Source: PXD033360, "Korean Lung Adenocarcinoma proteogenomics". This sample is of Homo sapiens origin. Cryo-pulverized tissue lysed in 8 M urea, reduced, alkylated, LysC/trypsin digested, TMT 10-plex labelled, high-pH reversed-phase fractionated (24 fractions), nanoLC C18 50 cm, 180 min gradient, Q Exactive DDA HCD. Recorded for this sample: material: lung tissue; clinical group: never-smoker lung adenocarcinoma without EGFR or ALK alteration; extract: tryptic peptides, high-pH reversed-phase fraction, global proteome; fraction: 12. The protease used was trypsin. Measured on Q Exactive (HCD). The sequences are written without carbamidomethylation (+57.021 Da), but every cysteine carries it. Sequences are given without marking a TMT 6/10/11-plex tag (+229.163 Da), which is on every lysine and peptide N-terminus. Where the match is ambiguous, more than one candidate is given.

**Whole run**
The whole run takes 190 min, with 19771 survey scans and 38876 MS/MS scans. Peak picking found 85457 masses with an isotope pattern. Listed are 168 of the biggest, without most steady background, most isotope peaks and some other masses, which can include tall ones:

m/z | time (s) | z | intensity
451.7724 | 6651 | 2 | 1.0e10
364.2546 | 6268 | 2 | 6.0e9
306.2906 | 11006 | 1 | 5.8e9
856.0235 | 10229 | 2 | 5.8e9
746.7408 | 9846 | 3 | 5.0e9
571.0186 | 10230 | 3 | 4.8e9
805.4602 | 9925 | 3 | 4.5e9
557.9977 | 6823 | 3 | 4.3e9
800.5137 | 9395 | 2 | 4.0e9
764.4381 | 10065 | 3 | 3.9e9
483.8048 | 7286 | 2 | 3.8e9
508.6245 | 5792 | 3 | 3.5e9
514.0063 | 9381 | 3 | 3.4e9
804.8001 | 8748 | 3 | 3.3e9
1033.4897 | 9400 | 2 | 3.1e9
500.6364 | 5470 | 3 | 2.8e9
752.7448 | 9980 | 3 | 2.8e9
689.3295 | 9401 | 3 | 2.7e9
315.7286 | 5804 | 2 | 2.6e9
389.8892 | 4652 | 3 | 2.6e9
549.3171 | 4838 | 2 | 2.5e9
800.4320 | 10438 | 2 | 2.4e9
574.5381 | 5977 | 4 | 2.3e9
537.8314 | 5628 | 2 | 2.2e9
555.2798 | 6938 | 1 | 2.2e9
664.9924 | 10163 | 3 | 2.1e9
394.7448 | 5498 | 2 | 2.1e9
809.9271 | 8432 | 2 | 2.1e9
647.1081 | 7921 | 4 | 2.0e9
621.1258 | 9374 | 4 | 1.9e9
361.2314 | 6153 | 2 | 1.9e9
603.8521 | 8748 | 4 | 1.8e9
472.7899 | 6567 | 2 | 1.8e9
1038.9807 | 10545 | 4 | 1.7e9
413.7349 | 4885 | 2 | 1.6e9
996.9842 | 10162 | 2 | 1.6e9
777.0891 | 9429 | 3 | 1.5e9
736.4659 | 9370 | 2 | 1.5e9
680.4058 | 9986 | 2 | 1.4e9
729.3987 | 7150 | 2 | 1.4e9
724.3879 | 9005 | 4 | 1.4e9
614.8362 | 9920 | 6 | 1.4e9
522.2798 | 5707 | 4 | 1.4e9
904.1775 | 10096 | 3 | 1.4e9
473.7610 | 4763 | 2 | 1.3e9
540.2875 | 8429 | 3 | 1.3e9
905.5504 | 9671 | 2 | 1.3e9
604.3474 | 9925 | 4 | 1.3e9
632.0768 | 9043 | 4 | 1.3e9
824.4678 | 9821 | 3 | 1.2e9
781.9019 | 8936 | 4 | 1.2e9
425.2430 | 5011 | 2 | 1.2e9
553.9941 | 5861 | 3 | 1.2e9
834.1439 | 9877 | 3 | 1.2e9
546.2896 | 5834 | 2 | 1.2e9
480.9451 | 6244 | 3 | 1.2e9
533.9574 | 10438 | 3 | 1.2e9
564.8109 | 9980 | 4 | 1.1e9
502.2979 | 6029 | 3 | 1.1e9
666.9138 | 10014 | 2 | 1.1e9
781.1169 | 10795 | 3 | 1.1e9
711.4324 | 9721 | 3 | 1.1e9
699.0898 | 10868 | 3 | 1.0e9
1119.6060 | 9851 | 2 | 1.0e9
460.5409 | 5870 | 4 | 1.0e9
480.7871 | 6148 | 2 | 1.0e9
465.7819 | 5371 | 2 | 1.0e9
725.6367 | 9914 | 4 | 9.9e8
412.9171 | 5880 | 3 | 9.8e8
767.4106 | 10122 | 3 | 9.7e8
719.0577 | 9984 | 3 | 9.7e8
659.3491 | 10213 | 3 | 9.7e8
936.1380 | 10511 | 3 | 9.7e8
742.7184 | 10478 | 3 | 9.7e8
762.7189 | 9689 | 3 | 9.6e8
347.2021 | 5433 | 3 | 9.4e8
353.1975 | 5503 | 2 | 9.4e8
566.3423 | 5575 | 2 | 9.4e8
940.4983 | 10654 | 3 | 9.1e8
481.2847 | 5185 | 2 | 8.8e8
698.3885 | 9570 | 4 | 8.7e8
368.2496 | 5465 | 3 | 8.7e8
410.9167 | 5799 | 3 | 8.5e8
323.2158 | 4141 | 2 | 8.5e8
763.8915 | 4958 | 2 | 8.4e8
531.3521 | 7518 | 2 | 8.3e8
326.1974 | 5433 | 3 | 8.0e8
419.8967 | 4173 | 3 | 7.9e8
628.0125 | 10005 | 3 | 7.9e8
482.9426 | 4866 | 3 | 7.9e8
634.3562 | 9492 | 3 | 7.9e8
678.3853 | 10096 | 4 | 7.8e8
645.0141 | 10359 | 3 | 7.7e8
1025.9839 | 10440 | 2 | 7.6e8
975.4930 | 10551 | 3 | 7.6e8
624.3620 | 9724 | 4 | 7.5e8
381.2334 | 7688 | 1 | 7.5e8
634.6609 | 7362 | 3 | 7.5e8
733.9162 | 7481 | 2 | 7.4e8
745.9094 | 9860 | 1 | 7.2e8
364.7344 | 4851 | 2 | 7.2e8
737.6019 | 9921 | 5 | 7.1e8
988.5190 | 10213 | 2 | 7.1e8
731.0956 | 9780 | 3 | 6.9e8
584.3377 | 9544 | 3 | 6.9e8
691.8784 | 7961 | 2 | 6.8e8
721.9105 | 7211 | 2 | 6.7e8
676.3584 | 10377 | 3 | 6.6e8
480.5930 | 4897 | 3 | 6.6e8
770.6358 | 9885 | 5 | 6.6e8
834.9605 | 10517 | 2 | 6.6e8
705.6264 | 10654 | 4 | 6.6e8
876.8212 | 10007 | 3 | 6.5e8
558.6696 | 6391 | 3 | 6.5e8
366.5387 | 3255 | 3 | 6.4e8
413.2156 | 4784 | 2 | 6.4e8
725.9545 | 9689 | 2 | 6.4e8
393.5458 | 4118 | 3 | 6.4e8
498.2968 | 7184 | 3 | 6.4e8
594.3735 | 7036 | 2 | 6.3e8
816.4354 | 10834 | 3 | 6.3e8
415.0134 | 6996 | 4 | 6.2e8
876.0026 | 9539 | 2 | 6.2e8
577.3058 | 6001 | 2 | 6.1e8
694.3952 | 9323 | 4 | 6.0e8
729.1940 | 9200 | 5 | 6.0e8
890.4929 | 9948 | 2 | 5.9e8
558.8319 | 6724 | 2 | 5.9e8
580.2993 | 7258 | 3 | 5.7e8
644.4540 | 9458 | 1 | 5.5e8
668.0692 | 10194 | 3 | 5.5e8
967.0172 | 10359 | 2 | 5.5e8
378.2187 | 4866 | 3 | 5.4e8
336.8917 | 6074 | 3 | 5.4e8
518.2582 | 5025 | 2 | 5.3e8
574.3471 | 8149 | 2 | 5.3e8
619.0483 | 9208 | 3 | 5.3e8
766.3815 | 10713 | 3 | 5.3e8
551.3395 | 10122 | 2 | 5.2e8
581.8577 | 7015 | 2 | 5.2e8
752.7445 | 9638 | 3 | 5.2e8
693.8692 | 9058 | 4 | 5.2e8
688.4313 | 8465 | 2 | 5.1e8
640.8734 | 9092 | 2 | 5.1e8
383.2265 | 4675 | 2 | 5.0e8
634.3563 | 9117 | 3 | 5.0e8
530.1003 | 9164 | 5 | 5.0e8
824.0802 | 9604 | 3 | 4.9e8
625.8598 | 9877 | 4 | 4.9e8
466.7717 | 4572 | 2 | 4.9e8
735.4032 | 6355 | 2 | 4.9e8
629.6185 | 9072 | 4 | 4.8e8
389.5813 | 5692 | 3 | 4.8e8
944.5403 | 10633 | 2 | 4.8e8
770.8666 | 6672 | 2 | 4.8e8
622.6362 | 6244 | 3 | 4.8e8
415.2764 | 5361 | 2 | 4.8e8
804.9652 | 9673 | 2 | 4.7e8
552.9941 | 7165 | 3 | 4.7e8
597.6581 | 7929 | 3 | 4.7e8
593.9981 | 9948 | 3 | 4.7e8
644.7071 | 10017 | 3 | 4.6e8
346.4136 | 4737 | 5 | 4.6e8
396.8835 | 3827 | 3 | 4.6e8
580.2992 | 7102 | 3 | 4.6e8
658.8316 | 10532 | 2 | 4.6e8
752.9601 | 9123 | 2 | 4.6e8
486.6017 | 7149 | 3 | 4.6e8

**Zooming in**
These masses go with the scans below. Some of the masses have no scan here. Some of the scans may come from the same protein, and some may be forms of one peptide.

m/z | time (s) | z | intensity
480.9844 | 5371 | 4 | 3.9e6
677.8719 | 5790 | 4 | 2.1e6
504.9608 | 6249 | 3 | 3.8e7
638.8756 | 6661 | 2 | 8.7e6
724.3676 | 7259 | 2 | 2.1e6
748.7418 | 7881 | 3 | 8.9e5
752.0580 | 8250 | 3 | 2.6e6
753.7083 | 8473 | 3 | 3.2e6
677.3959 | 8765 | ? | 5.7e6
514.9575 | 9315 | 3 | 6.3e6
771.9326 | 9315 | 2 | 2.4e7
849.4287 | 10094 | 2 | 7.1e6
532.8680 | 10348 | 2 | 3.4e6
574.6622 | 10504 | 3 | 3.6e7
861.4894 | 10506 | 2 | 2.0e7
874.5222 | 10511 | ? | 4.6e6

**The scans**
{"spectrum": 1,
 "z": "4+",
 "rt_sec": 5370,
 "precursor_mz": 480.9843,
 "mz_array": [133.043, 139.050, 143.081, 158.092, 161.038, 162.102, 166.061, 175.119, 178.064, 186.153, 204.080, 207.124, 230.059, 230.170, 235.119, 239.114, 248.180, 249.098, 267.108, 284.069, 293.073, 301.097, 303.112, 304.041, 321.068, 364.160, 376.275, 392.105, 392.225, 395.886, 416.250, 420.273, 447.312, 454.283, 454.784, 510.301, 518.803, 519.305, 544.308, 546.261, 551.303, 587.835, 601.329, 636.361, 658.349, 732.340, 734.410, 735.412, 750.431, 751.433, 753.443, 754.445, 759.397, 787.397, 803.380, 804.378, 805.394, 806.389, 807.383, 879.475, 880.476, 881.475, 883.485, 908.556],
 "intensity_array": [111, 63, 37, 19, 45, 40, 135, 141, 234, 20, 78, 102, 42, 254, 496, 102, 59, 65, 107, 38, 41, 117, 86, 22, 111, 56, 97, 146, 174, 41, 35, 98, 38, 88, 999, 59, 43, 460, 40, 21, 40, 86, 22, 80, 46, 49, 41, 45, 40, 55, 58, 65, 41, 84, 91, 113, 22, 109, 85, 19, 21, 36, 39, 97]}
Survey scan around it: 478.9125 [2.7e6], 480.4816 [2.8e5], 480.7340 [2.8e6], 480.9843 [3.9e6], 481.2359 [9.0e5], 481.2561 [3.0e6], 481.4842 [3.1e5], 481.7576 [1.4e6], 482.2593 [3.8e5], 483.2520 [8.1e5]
Best match: no reliable match

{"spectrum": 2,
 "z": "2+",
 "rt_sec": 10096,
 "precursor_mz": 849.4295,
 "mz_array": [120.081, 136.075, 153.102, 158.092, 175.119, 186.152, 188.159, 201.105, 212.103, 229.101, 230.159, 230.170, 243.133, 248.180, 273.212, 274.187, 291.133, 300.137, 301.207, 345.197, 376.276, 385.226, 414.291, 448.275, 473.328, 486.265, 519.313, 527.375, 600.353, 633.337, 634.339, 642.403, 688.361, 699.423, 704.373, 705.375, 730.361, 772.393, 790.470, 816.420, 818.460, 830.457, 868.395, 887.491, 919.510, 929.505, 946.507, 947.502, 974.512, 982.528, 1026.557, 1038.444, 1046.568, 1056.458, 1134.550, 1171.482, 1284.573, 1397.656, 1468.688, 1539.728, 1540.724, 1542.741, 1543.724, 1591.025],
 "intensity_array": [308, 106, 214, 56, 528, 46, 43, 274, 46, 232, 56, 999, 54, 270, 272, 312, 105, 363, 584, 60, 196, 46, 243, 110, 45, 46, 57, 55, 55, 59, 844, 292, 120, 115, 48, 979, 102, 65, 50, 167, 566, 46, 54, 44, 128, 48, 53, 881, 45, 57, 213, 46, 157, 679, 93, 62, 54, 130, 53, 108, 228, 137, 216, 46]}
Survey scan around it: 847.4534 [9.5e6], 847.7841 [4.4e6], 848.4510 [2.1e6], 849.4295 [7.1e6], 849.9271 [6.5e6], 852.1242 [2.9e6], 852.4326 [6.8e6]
Best match: ALLDGMGSCLFER 0.99
Protein: Disintegrin and metalloproteinase domain-containing protein 15 (ADAM15, Q13444)
Assigned peaks: Imm-F = 120.081 | y1-NH3 = 158.092 | y1 = 175.119 | intact tag = 230.170 | a1 = 273.212 | b1 = 301.207 | b2 = 414.291 | b3 = 527.375 | b4 = 642.403 | b5 = 699.423 | b6 = 830.457 | y7 = 868.395 | b7 = 887.491 | b8 = 974.512 | y9-H2O = 1038.444 | y9 = 1056.458 | b9 = 1134.550 | y10 = 1171.482 | y11 = 1284.573 | y12 = 1397.656

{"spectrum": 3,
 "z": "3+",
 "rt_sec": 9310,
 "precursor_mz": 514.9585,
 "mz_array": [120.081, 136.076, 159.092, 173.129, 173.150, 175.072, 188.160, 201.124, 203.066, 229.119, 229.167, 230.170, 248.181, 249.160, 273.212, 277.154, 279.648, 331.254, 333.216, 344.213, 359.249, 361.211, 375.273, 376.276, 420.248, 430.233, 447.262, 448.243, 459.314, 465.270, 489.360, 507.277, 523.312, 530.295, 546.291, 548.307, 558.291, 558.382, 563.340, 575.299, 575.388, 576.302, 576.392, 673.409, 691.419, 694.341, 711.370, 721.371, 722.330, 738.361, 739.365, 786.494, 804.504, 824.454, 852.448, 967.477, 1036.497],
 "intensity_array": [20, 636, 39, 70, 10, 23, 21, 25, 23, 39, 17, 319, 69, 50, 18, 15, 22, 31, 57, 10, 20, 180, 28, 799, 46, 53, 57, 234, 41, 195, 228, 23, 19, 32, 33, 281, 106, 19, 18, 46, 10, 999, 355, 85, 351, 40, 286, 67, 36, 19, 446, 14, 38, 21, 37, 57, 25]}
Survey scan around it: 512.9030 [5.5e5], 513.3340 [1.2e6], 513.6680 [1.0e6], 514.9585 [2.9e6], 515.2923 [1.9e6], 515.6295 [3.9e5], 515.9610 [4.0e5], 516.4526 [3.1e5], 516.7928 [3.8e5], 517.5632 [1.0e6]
Best match: MSQYLDSLK 0.99
Protein: NADH-cytochrome b5 reductase 1 (CYB5R1, Q9UHQ9)
Assigned peaks: Imm-Y = 136.076 | int SL-CO = 173.129 | int DS-CO = 175.072 | int SL = 201.124 | int DS = 203.066 | int LD = 229.119 | intact tag = 230.170 | int YL-CO = 249.160 | int YL = 277.154 | a1 = 333.216 | y1-NH3 = 359.249 | b1 = 361.211 | y1 = 376.276 | a2 = 420.248 | b2-H2O = 430.233 | b2 = 448.243 | y2 = 489.360 | b3-H2O = 558.291 | y3-H2O = 558.382 | b3 = 576.302 | y3 = 576.392 | y4-H2O = 673.409 | y4 = 691.419 | a4 = 711.370 | b4 = 739.365 | y5-H2O = 786.494 | y5 = 804.504 | a5 = 824.454 | b5 = 852.448 | b6 = 967.477 | b7-H2O = 1036.497

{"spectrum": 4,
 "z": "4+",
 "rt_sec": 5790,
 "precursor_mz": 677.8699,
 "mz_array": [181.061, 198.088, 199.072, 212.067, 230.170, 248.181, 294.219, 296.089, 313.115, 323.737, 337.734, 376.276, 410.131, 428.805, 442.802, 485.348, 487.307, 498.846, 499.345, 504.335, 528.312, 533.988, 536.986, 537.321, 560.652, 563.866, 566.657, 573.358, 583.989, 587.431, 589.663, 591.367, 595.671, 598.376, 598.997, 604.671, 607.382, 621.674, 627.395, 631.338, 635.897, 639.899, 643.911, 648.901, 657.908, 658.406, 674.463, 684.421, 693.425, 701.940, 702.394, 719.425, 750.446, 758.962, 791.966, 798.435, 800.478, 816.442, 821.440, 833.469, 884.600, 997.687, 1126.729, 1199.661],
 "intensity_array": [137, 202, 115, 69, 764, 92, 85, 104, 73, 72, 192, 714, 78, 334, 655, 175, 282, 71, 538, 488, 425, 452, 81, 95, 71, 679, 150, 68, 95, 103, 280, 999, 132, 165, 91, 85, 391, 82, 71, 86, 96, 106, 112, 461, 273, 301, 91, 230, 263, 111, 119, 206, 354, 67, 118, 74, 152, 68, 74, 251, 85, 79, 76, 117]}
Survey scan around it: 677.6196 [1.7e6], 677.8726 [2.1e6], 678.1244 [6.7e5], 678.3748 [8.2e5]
Best match: KSPLIESTANM[Oxidation]DNNQSQK 0.99
Protein: Protein phosphatase 1 regulatory subunit 12A (PPP1R12A, O14974)
Assigned peaks: intact tag = 230.170 | b1^2+ = 294.219 | b2^2+ = 337.734 | y1 = 376.276 | b4^2+ = 442.802 | y2-NH3 = 487.307 | b5^2+ = 499.345 | y2 = 504.335 | b6^2+ = 563.866 | y3-H2O = 573.358 | b1 = 587.431 | y3 = 591.367 | b7-H2O^2+ = 598.376 | b7^2+ = 607.382 | b8-H2O^2+ = 648.901 | b8^2+ = 657.908 | b8^2+ 13C = 658.406 | b2 = 674.463 | b9-H2O^2+ = 684.421 | b9^2+ = 693.425 | y4-NH3 = 702.394 | y4 = 719.425 | b10^2+ = 750.446 | y5-NH3 = 816.442 | y5 = 833.469 | b4 = 884.600 | b5 = 997.687 | b6 = 1126.729

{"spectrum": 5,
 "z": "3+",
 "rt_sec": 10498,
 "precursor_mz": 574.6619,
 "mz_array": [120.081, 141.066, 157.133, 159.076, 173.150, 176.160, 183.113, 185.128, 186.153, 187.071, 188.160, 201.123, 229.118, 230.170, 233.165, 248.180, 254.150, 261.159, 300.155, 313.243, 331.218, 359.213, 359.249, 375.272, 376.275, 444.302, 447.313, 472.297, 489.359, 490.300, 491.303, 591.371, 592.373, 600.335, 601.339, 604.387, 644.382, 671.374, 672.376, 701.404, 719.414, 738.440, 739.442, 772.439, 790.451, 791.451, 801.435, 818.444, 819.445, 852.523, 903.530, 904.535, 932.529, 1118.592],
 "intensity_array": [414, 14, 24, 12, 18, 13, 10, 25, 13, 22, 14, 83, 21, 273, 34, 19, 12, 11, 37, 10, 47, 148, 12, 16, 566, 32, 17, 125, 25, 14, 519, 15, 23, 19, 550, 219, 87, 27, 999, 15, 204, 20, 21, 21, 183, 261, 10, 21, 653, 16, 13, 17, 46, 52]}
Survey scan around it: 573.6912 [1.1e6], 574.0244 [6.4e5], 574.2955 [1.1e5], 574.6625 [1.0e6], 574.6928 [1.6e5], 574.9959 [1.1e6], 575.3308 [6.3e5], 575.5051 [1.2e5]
Best match: ELEAFIADLDK 0.99
Protein: Regulator of cell cycle RGCC (RGCC, Q9H4X1)
Assigned peaks: Imm-F = 120.081 | int IA-CO = 157.133 | int AD-CO = 159.076 | int IA = 185.128 | int AD = 187.071 | int DL-CO = 201.123 | int DL = 229.118 | intact tag = 230.170 | int FI-CO = 233.165 | int FI = 261.159 | int IAD = 300.155 | a1 = 331.218 | b1 = 359.213 | y1-NH3 = 359.249 | y1 = 376.275 | a2 = 444.302 | b2 = 472.297 | y2 = 491.303 | b3 = 601.339 | y3 = 604.387 | a4 = 644.382 | b4 = 672.376 | y4-H2O = 701.404 | y4 = 719.414 | y5-H2O = 772.439 | y5 = 790.451 | a5 = 791.451 | b5-H2O = 801.435 | b5 = 819.445 | y6 = 903.530 | a6 = 904.535 | b6 = 932.529 | b8 = 1118.592

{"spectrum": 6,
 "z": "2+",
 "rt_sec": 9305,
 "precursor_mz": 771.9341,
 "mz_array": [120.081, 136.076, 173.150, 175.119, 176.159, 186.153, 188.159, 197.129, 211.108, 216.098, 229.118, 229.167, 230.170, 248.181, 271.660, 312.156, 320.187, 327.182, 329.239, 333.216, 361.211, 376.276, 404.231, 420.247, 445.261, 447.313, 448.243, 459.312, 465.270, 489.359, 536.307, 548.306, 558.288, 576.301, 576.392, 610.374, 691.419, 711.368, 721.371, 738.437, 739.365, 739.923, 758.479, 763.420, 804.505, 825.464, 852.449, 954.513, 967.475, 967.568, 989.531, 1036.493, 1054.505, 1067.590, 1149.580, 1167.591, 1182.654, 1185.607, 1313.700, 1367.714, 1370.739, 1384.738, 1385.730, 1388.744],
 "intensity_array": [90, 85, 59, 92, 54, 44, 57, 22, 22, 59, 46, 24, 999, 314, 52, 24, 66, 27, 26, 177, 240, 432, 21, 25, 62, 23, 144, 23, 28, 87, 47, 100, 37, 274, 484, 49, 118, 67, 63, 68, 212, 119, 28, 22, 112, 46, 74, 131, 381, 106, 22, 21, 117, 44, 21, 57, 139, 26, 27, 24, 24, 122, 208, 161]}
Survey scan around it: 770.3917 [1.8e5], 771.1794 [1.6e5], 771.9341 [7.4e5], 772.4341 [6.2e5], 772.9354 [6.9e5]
Same neutral mass as scan 3, at another charge and at about the same time. Recurring here: that scan's b4, b5, b6, y1, y2, y3, y4 and y5.
Best match: MSQYLDSLK 0.99
Protein: NADH-cytochrome b5 reductase 1 (CYB5R1, Q9UHQ9)
Assigned peaks: Imm-Y = 136.076 | int SQ = 216.098 | int LD = 229.118 | intact tag = 230.170 | a1 = 333.216 | b1 = 361.211 | y1 = 376.276 | a2 = 420.247 | b2 = 448.243 | y2 = 489.359 | b3-H2O = 558.288 | b3 = 576.301 | y3 = 576.392 | y4 = 691.419 | a4 = 711.368 | b4 = 739.365 | prec-NH3^2+ = 763.420 | y5 = 804.505 | b5 = 852.449 | b6 = 967.475 | y6 = 967.568 | b7-H2O = 1036.493 | b7 = 1054.505 | b8-H2O = 1149.580 | b8 = 1167.591 | y8 = 1182.654

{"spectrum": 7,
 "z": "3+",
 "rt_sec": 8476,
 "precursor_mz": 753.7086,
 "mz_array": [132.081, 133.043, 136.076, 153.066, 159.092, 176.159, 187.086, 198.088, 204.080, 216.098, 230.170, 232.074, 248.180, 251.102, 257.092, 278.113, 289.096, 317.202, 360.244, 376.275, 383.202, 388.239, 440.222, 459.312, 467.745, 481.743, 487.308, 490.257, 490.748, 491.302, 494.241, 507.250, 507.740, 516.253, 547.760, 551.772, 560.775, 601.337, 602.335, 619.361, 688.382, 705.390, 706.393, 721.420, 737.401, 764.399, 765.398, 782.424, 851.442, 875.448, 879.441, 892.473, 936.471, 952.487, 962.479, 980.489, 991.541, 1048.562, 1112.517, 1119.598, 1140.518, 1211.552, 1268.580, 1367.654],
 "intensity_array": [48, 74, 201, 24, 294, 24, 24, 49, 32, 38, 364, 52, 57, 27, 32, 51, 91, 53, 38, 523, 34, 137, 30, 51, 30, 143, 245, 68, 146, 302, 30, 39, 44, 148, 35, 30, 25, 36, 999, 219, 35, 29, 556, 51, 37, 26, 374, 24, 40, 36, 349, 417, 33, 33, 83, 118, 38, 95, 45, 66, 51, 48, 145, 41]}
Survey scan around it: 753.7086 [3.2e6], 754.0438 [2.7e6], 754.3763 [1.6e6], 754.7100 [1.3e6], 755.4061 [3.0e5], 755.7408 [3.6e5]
Best match: SAVDYNTCAGVWSQDK 0.99
Protein: YTH domain-containing family protein 2 (YTHDF2, Q9Y5A9)
Assigned peaks: Imm-C(cam) = 133.043 | Imm-Y = 136.076 | Imm-W = 159.092 | int NT-H2O = 198.088 | int CA-CO = 204.080 | int NT = 216.098 | intact tag = 230.170 | int CA = 232.074 | int YN = 278.113 | int CAG = 289.096 | b1 = 317.202 | a2 = 360.244 | y1 = 376.275 | b2 = 388.239 | a3 = 459.312 | b3 = 487.308 | y2 = 491.302 | b4 = 602.335 | y3 = 619.361 | y4-H2O = 688.382 | y4 = 706.393 | a5 = 737.401 | b5 = 765.398 | a6 = 851.442 | y5-NH3 = 875.448 | b6 = 879.441 | y5 = 892.473 | a7 = 952.487 | b7-H2O = 962.479 | b7 = 980.489 | y6 = 991.541 | y7 = 1048.562 | a8 = 1112.517 | y8 = 1119.598 | b8 = 1140.518 | b9 = 1211.552 | b10 = 1268.580 | b11 = 1367.654

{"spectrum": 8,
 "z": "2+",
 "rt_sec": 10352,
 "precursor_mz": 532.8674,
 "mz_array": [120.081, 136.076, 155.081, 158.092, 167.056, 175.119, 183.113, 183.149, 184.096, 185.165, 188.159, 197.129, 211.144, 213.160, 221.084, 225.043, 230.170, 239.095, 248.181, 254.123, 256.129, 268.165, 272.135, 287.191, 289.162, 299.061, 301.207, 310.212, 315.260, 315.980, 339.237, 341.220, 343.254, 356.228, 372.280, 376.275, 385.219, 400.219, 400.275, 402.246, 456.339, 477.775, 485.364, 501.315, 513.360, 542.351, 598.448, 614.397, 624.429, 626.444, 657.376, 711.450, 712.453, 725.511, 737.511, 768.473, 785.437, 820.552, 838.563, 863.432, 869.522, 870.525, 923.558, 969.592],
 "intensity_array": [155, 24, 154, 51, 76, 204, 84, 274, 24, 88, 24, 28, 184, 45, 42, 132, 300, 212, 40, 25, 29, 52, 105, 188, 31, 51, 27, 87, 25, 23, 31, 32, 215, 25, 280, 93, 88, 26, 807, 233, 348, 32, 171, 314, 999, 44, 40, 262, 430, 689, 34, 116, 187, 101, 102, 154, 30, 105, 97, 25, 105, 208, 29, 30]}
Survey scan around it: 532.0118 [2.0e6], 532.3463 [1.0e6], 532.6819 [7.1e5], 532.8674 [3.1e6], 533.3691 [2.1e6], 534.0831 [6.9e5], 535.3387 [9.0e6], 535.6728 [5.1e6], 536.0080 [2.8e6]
Best match: unidentified

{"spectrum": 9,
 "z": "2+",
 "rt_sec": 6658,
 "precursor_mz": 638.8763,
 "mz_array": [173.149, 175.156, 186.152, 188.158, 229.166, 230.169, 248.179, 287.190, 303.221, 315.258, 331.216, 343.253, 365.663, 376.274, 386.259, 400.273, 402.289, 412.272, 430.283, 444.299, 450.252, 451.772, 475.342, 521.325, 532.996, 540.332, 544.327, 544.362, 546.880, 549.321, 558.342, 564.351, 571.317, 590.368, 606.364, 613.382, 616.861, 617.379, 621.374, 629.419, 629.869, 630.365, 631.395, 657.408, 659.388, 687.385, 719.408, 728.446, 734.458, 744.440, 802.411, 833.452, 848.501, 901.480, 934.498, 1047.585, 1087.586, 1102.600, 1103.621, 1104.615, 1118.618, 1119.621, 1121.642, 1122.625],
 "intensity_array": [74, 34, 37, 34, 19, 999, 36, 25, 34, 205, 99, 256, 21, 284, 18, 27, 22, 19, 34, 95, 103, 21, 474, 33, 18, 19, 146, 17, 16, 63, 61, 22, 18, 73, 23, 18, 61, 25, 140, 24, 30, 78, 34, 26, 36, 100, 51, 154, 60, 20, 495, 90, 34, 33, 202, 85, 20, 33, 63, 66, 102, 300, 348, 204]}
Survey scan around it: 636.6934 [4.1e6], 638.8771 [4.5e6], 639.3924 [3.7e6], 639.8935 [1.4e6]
Best match: LTNEDVK 0.99
Protein: CDKN2A-interacting protein (CDKN2AIP, Q9NXV6)
Assigned peaks: intact tag = 230.169 | a1 = 315.258 | b1 = 343.253 | y1 = 376.274 | b2 = 444.299 | y2 = 475.342 | b3-H2O = 540.332 | b3 = 558.342 | y3 = 590.368 | prec-H2O^2+ = 629.869 | prec-NH3^2+ = 630.365 | a4 = 659.388 | b4 = 687.385 | y4 = 719.408 | b5 = 802.411 | y5 = 833.452 | b6 = 901.480 | y6 = 934.498

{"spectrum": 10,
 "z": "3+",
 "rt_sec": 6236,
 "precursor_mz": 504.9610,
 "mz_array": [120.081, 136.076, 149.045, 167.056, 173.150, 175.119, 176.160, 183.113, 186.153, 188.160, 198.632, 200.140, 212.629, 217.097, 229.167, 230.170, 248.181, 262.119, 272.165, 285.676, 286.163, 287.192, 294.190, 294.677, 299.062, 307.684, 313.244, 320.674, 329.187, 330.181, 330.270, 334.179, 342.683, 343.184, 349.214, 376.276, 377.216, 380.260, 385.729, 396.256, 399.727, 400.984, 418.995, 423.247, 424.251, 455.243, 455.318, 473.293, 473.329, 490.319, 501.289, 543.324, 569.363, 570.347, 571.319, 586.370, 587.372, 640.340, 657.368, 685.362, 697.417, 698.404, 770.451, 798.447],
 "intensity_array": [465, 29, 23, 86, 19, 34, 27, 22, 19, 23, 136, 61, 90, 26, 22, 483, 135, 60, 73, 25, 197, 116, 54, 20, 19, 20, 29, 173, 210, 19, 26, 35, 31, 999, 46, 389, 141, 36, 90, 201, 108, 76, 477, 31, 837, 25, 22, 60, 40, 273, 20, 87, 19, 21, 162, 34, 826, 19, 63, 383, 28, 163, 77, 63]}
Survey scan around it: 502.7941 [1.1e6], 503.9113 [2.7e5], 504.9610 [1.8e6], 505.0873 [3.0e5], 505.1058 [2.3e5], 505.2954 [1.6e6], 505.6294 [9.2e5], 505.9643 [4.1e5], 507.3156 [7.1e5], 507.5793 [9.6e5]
Best match: GHFNIQPNK 0.99
Protein: NADH-cytochrome b5 reductase 1 (CYB5R1, Q9UHQ9)
Assigned peaks: Imm-F = 120.081 | b2^2+ = 212.629 | intact tag = 230.170 | int FN = 262.119 | y3-NH3^2+ = 285.676 | b3^2+ = 286.163 | b1 = 287.192 | y3^2+ = 294.190 | b4-H2O^2+ = 334.179 | b4^2+ = 343.184 | y1 = 376.276 | a2 = 396.256 | b5^2+ = 399.727 | b2 = 424.251 | b6-NH3^2+ = 455.243 | y2-NH3 = 473.293 | y2 = 490.319 | a3 = 543.324 | y3-H2O = 569.363 | y3-NH3 = 570.347 | b3 = 571.319 | y3 = 587.372 | a4 = 657.368 | b4 = 685.362 | y4-H2O = 697.417 | y4-NH3 = 698.404 | a5 = 770.451 | b5 = 798.447

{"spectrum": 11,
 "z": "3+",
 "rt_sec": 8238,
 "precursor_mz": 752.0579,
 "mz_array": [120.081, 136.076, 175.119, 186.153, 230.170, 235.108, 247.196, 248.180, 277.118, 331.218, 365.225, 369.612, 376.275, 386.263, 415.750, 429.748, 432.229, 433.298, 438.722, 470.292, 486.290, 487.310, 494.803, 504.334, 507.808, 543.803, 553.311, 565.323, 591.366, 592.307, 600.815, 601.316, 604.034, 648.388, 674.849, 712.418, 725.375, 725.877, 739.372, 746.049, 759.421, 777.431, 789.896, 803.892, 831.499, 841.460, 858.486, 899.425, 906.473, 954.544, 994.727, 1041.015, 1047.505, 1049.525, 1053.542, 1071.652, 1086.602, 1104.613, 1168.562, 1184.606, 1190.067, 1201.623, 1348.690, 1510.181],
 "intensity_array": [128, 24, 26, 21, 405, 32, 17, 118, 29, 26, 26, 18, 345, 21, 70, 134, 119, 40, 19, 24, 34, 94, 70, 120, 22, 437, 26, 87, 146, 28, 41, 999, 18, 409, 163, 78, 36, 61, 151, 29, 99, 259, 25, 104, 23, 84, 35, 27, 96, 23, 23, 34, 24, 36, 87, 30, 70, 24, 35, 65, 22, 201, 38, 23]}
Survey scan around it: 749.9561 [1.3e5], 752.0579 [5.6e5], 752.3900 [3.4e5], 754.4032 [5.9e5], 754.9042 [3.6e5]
Best match: TRLEELDDFEEGSQK 0.99
Protein: VPS35 endosomal protein-sorting factor-like (VPS35L, Q7Z3J2)
Assigned peaks: Imm-F = 120.081 | intact tag = 230.170 | int FE = 277.118 | b1 = 331.218 | b4^2+ = 365.225 | y1 = 376.275 | b5^2+ = 429.748 | b2-NH3 = 470.292 | b6^2+ = 486.290 | y2 = 504.334 | b7^2+ = 543.803 | y3 = 591.366 | b8-H2O^2+ = 592.307 | b8^2+ = 601.316 | y4 = 648.388 | b9^2+ = 674.849 | b4-NH3 = 712.418 | b10^2+ = 739.372 | prec-H2O^3+ = 746.049 | y5-H2O = 759.421 | y5 = 777.431 | b11^2+ = 803.892 | b5-NH3 = 841.460 | b5 = 858.486 | y6 = 906.473 | b6-NH3 = 954.544 | y7 = 1053.542 | b7 = 1086.602 | y8 = 1168.562 | b8-NH3 = 1184.606 | b8 = 1201.623 | b9 = 1348.690

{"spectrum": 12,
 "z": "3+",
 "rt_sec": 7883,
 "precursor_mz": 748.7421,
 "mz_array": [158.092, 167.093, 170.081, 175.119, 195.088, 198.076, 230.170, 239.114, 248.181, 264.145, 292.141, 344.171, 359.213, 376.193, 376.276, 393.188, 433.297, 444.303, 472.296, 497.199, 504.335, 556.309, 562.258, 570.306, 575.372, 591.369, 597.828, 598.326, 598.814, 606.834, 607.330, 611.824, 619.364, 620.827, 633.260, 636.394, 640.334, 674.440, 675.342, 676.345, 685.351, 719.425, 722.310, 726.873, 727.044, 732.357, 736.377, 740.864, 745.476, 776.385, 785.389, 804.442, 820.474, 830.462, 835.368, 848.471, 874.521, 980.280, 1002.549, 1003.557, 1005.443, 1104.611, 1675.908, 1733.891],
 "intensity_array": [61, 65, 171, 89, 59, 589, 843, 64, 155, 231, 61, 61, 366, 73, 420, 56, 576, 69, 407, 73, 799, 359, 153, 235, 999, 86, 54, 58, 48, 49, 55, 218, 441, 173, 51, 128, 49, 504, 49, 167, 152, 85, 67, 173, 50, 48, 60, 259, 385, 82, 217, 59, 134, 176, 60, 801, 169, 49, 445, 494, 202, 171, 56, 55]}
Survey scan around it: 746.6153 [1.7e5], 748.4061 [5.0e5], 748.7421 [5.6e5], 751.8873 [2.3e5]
Best match: unassigned

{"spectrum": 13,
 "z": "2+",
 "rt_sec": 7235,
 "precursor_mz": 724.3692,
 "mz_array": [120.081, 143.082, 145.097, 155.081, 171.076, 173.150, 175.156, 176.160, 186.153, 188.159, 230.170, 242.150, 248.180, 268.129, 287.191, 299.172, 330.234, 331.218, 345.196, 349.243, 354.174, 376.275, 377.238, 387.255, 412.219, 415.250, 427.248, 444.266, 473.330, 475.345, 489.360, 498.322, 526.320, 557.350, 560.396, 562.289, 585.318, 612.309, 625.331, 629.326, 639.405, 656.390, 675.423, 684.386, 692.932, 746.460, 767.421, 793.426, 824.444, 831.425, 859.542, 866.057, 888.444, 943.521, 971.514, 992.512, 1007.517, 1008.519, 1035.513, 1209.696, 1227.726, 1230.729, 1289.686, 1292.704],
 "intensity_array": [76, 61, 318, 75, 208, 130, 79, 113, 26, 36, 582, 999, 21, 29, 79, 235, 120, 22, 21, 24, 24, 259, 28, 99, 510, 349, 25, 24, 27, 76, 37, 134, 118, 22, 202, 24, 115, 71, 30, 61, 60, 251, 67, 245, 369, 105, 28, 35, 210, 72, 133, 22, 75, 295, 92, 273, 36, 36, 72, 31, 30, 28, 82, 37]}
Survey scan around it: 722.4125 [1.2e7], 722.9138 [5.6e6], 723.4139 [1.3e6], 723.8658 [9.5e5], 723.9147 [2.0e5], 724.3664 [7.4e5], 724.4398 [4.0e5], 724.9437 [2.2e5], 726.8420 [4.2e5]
Best match: unknown

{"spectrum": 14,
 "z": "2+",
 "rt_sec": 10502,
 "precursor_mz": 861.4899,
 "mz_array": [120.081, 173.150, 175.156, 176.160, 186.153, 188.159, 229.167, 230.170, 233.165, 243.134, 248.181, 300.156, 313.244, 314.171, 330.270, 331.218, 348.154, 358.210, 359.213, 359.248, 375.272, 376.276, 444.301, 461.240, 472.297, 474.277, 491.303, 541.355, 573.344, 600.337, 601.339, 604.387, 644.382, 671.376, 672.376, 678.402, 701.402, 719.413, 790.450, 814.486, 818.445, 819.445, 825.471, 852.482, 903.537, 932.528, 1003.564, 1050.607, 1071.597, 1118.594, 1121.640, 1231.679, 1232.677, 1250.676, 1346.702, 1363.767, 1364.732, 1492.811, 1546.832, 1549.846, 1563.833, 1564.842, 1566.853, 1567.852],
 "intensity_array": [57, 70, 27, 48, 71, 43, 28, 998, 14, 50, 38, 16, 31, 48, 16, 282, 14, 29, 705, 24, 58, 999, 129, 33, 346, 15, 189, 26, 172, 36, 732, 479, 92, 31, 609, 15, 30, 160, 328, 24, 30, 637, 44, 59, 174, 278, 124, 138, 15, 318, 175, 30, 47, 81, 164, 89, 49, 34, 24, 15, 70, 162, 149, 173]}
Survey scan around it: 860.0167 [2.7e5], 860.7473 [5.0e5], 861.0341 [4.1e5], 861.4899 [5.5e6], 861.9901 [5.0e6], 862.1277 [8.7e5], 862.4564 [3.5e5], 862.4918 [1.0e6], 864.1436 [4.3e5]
The same neutral mass as scan 5, at another charge and at about the same time. Recurring here: that scan's b6, b8, y1, y2, y3, y4, y5 and y6.
Best match: ELEAFIADLDK 0.99
Protein: Regulator of cell cycle RGCC (RGCC, Q9H4X1)
Assigned peaks: Imm-F = 120.081 | intact tag = 230.170 | int LE = 243.134 | int IAD = 300.156 | int LEA = 314.171 | a1 = 331.218 | int EAF = 348.154 | b1 = 359.213 | y1-NH3 = 359.248 | y1 = 376.276 | a2 = 444.301 | int LEAF = 461.240 | b2 = 472.297 | y2-NH3 = 474.277 | y2 = 491.303 | a3 = 573.344 | b3 = 601.339 | y3 = 604.387 | a4 = 644.382 | b4 = 672.376 | y4-H2O = 701.402 | y4 = 719.413 | y5 = 790.450 | b5 = 819.445 | prec-H2O^2+ = 852.482 | y6 = 903.537 | b6 = 932.528 | b7 = 1003.564 | y7 = 1050.607 | b8 = 1118.594 | y8 = 1121.640 | b9 = 1231.679 | y9-H2O = 1232.677 | y9 = 1250.676 | b10 = 1346.702 | y10 = 1363.767

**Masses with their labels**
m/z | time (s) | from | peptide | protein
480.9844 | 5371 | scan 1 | unknown | -
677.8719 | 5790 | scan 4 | KSPLIESTANM[Oxidation]DNNQSQK | PPP1R12A
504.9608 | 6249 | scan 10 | GHFNIQPNK | CYB5R1
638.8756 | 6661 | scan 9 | LTNEDVK | CDKN2AIP
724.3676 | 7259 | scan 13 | unknown | -
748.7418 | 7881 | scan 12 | unknown | -
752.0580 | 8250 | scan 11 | TRLEELDDFEEGSQK | VPS35L
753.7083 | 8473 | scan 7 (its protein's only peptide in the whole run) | SAVDYNTCAGVWSQDK | YTHDF2 (rests on one peptide)
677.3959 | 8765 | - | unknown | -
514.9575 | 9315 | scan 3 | MSQYLDSLK | CYB5R1
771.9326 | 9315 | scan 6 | MSQYLDSLK | CYB5R1
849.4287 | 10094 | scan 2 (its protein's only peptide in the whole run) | ALLDGMGSCLFER | ADAM15 (rests on one peptide)
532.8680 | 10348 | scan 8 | unknown | -
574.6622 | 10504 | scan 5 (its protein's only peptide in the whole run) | ELEAFIADLDK | RGCC (rests on one peptide)
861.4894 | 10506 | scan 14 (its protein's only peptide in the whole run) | ELEAFIADLDK | RGCC (rests on one peptide)
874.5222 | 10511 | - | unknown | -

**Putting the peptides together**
- Scans 3, 6 and 10: 2 peptides of NADH-cytochrome b5 reductase 1 (CYB5R1, Q9UHQ9). These scans cover residues 131-139 and 159-167 of its 305 residues.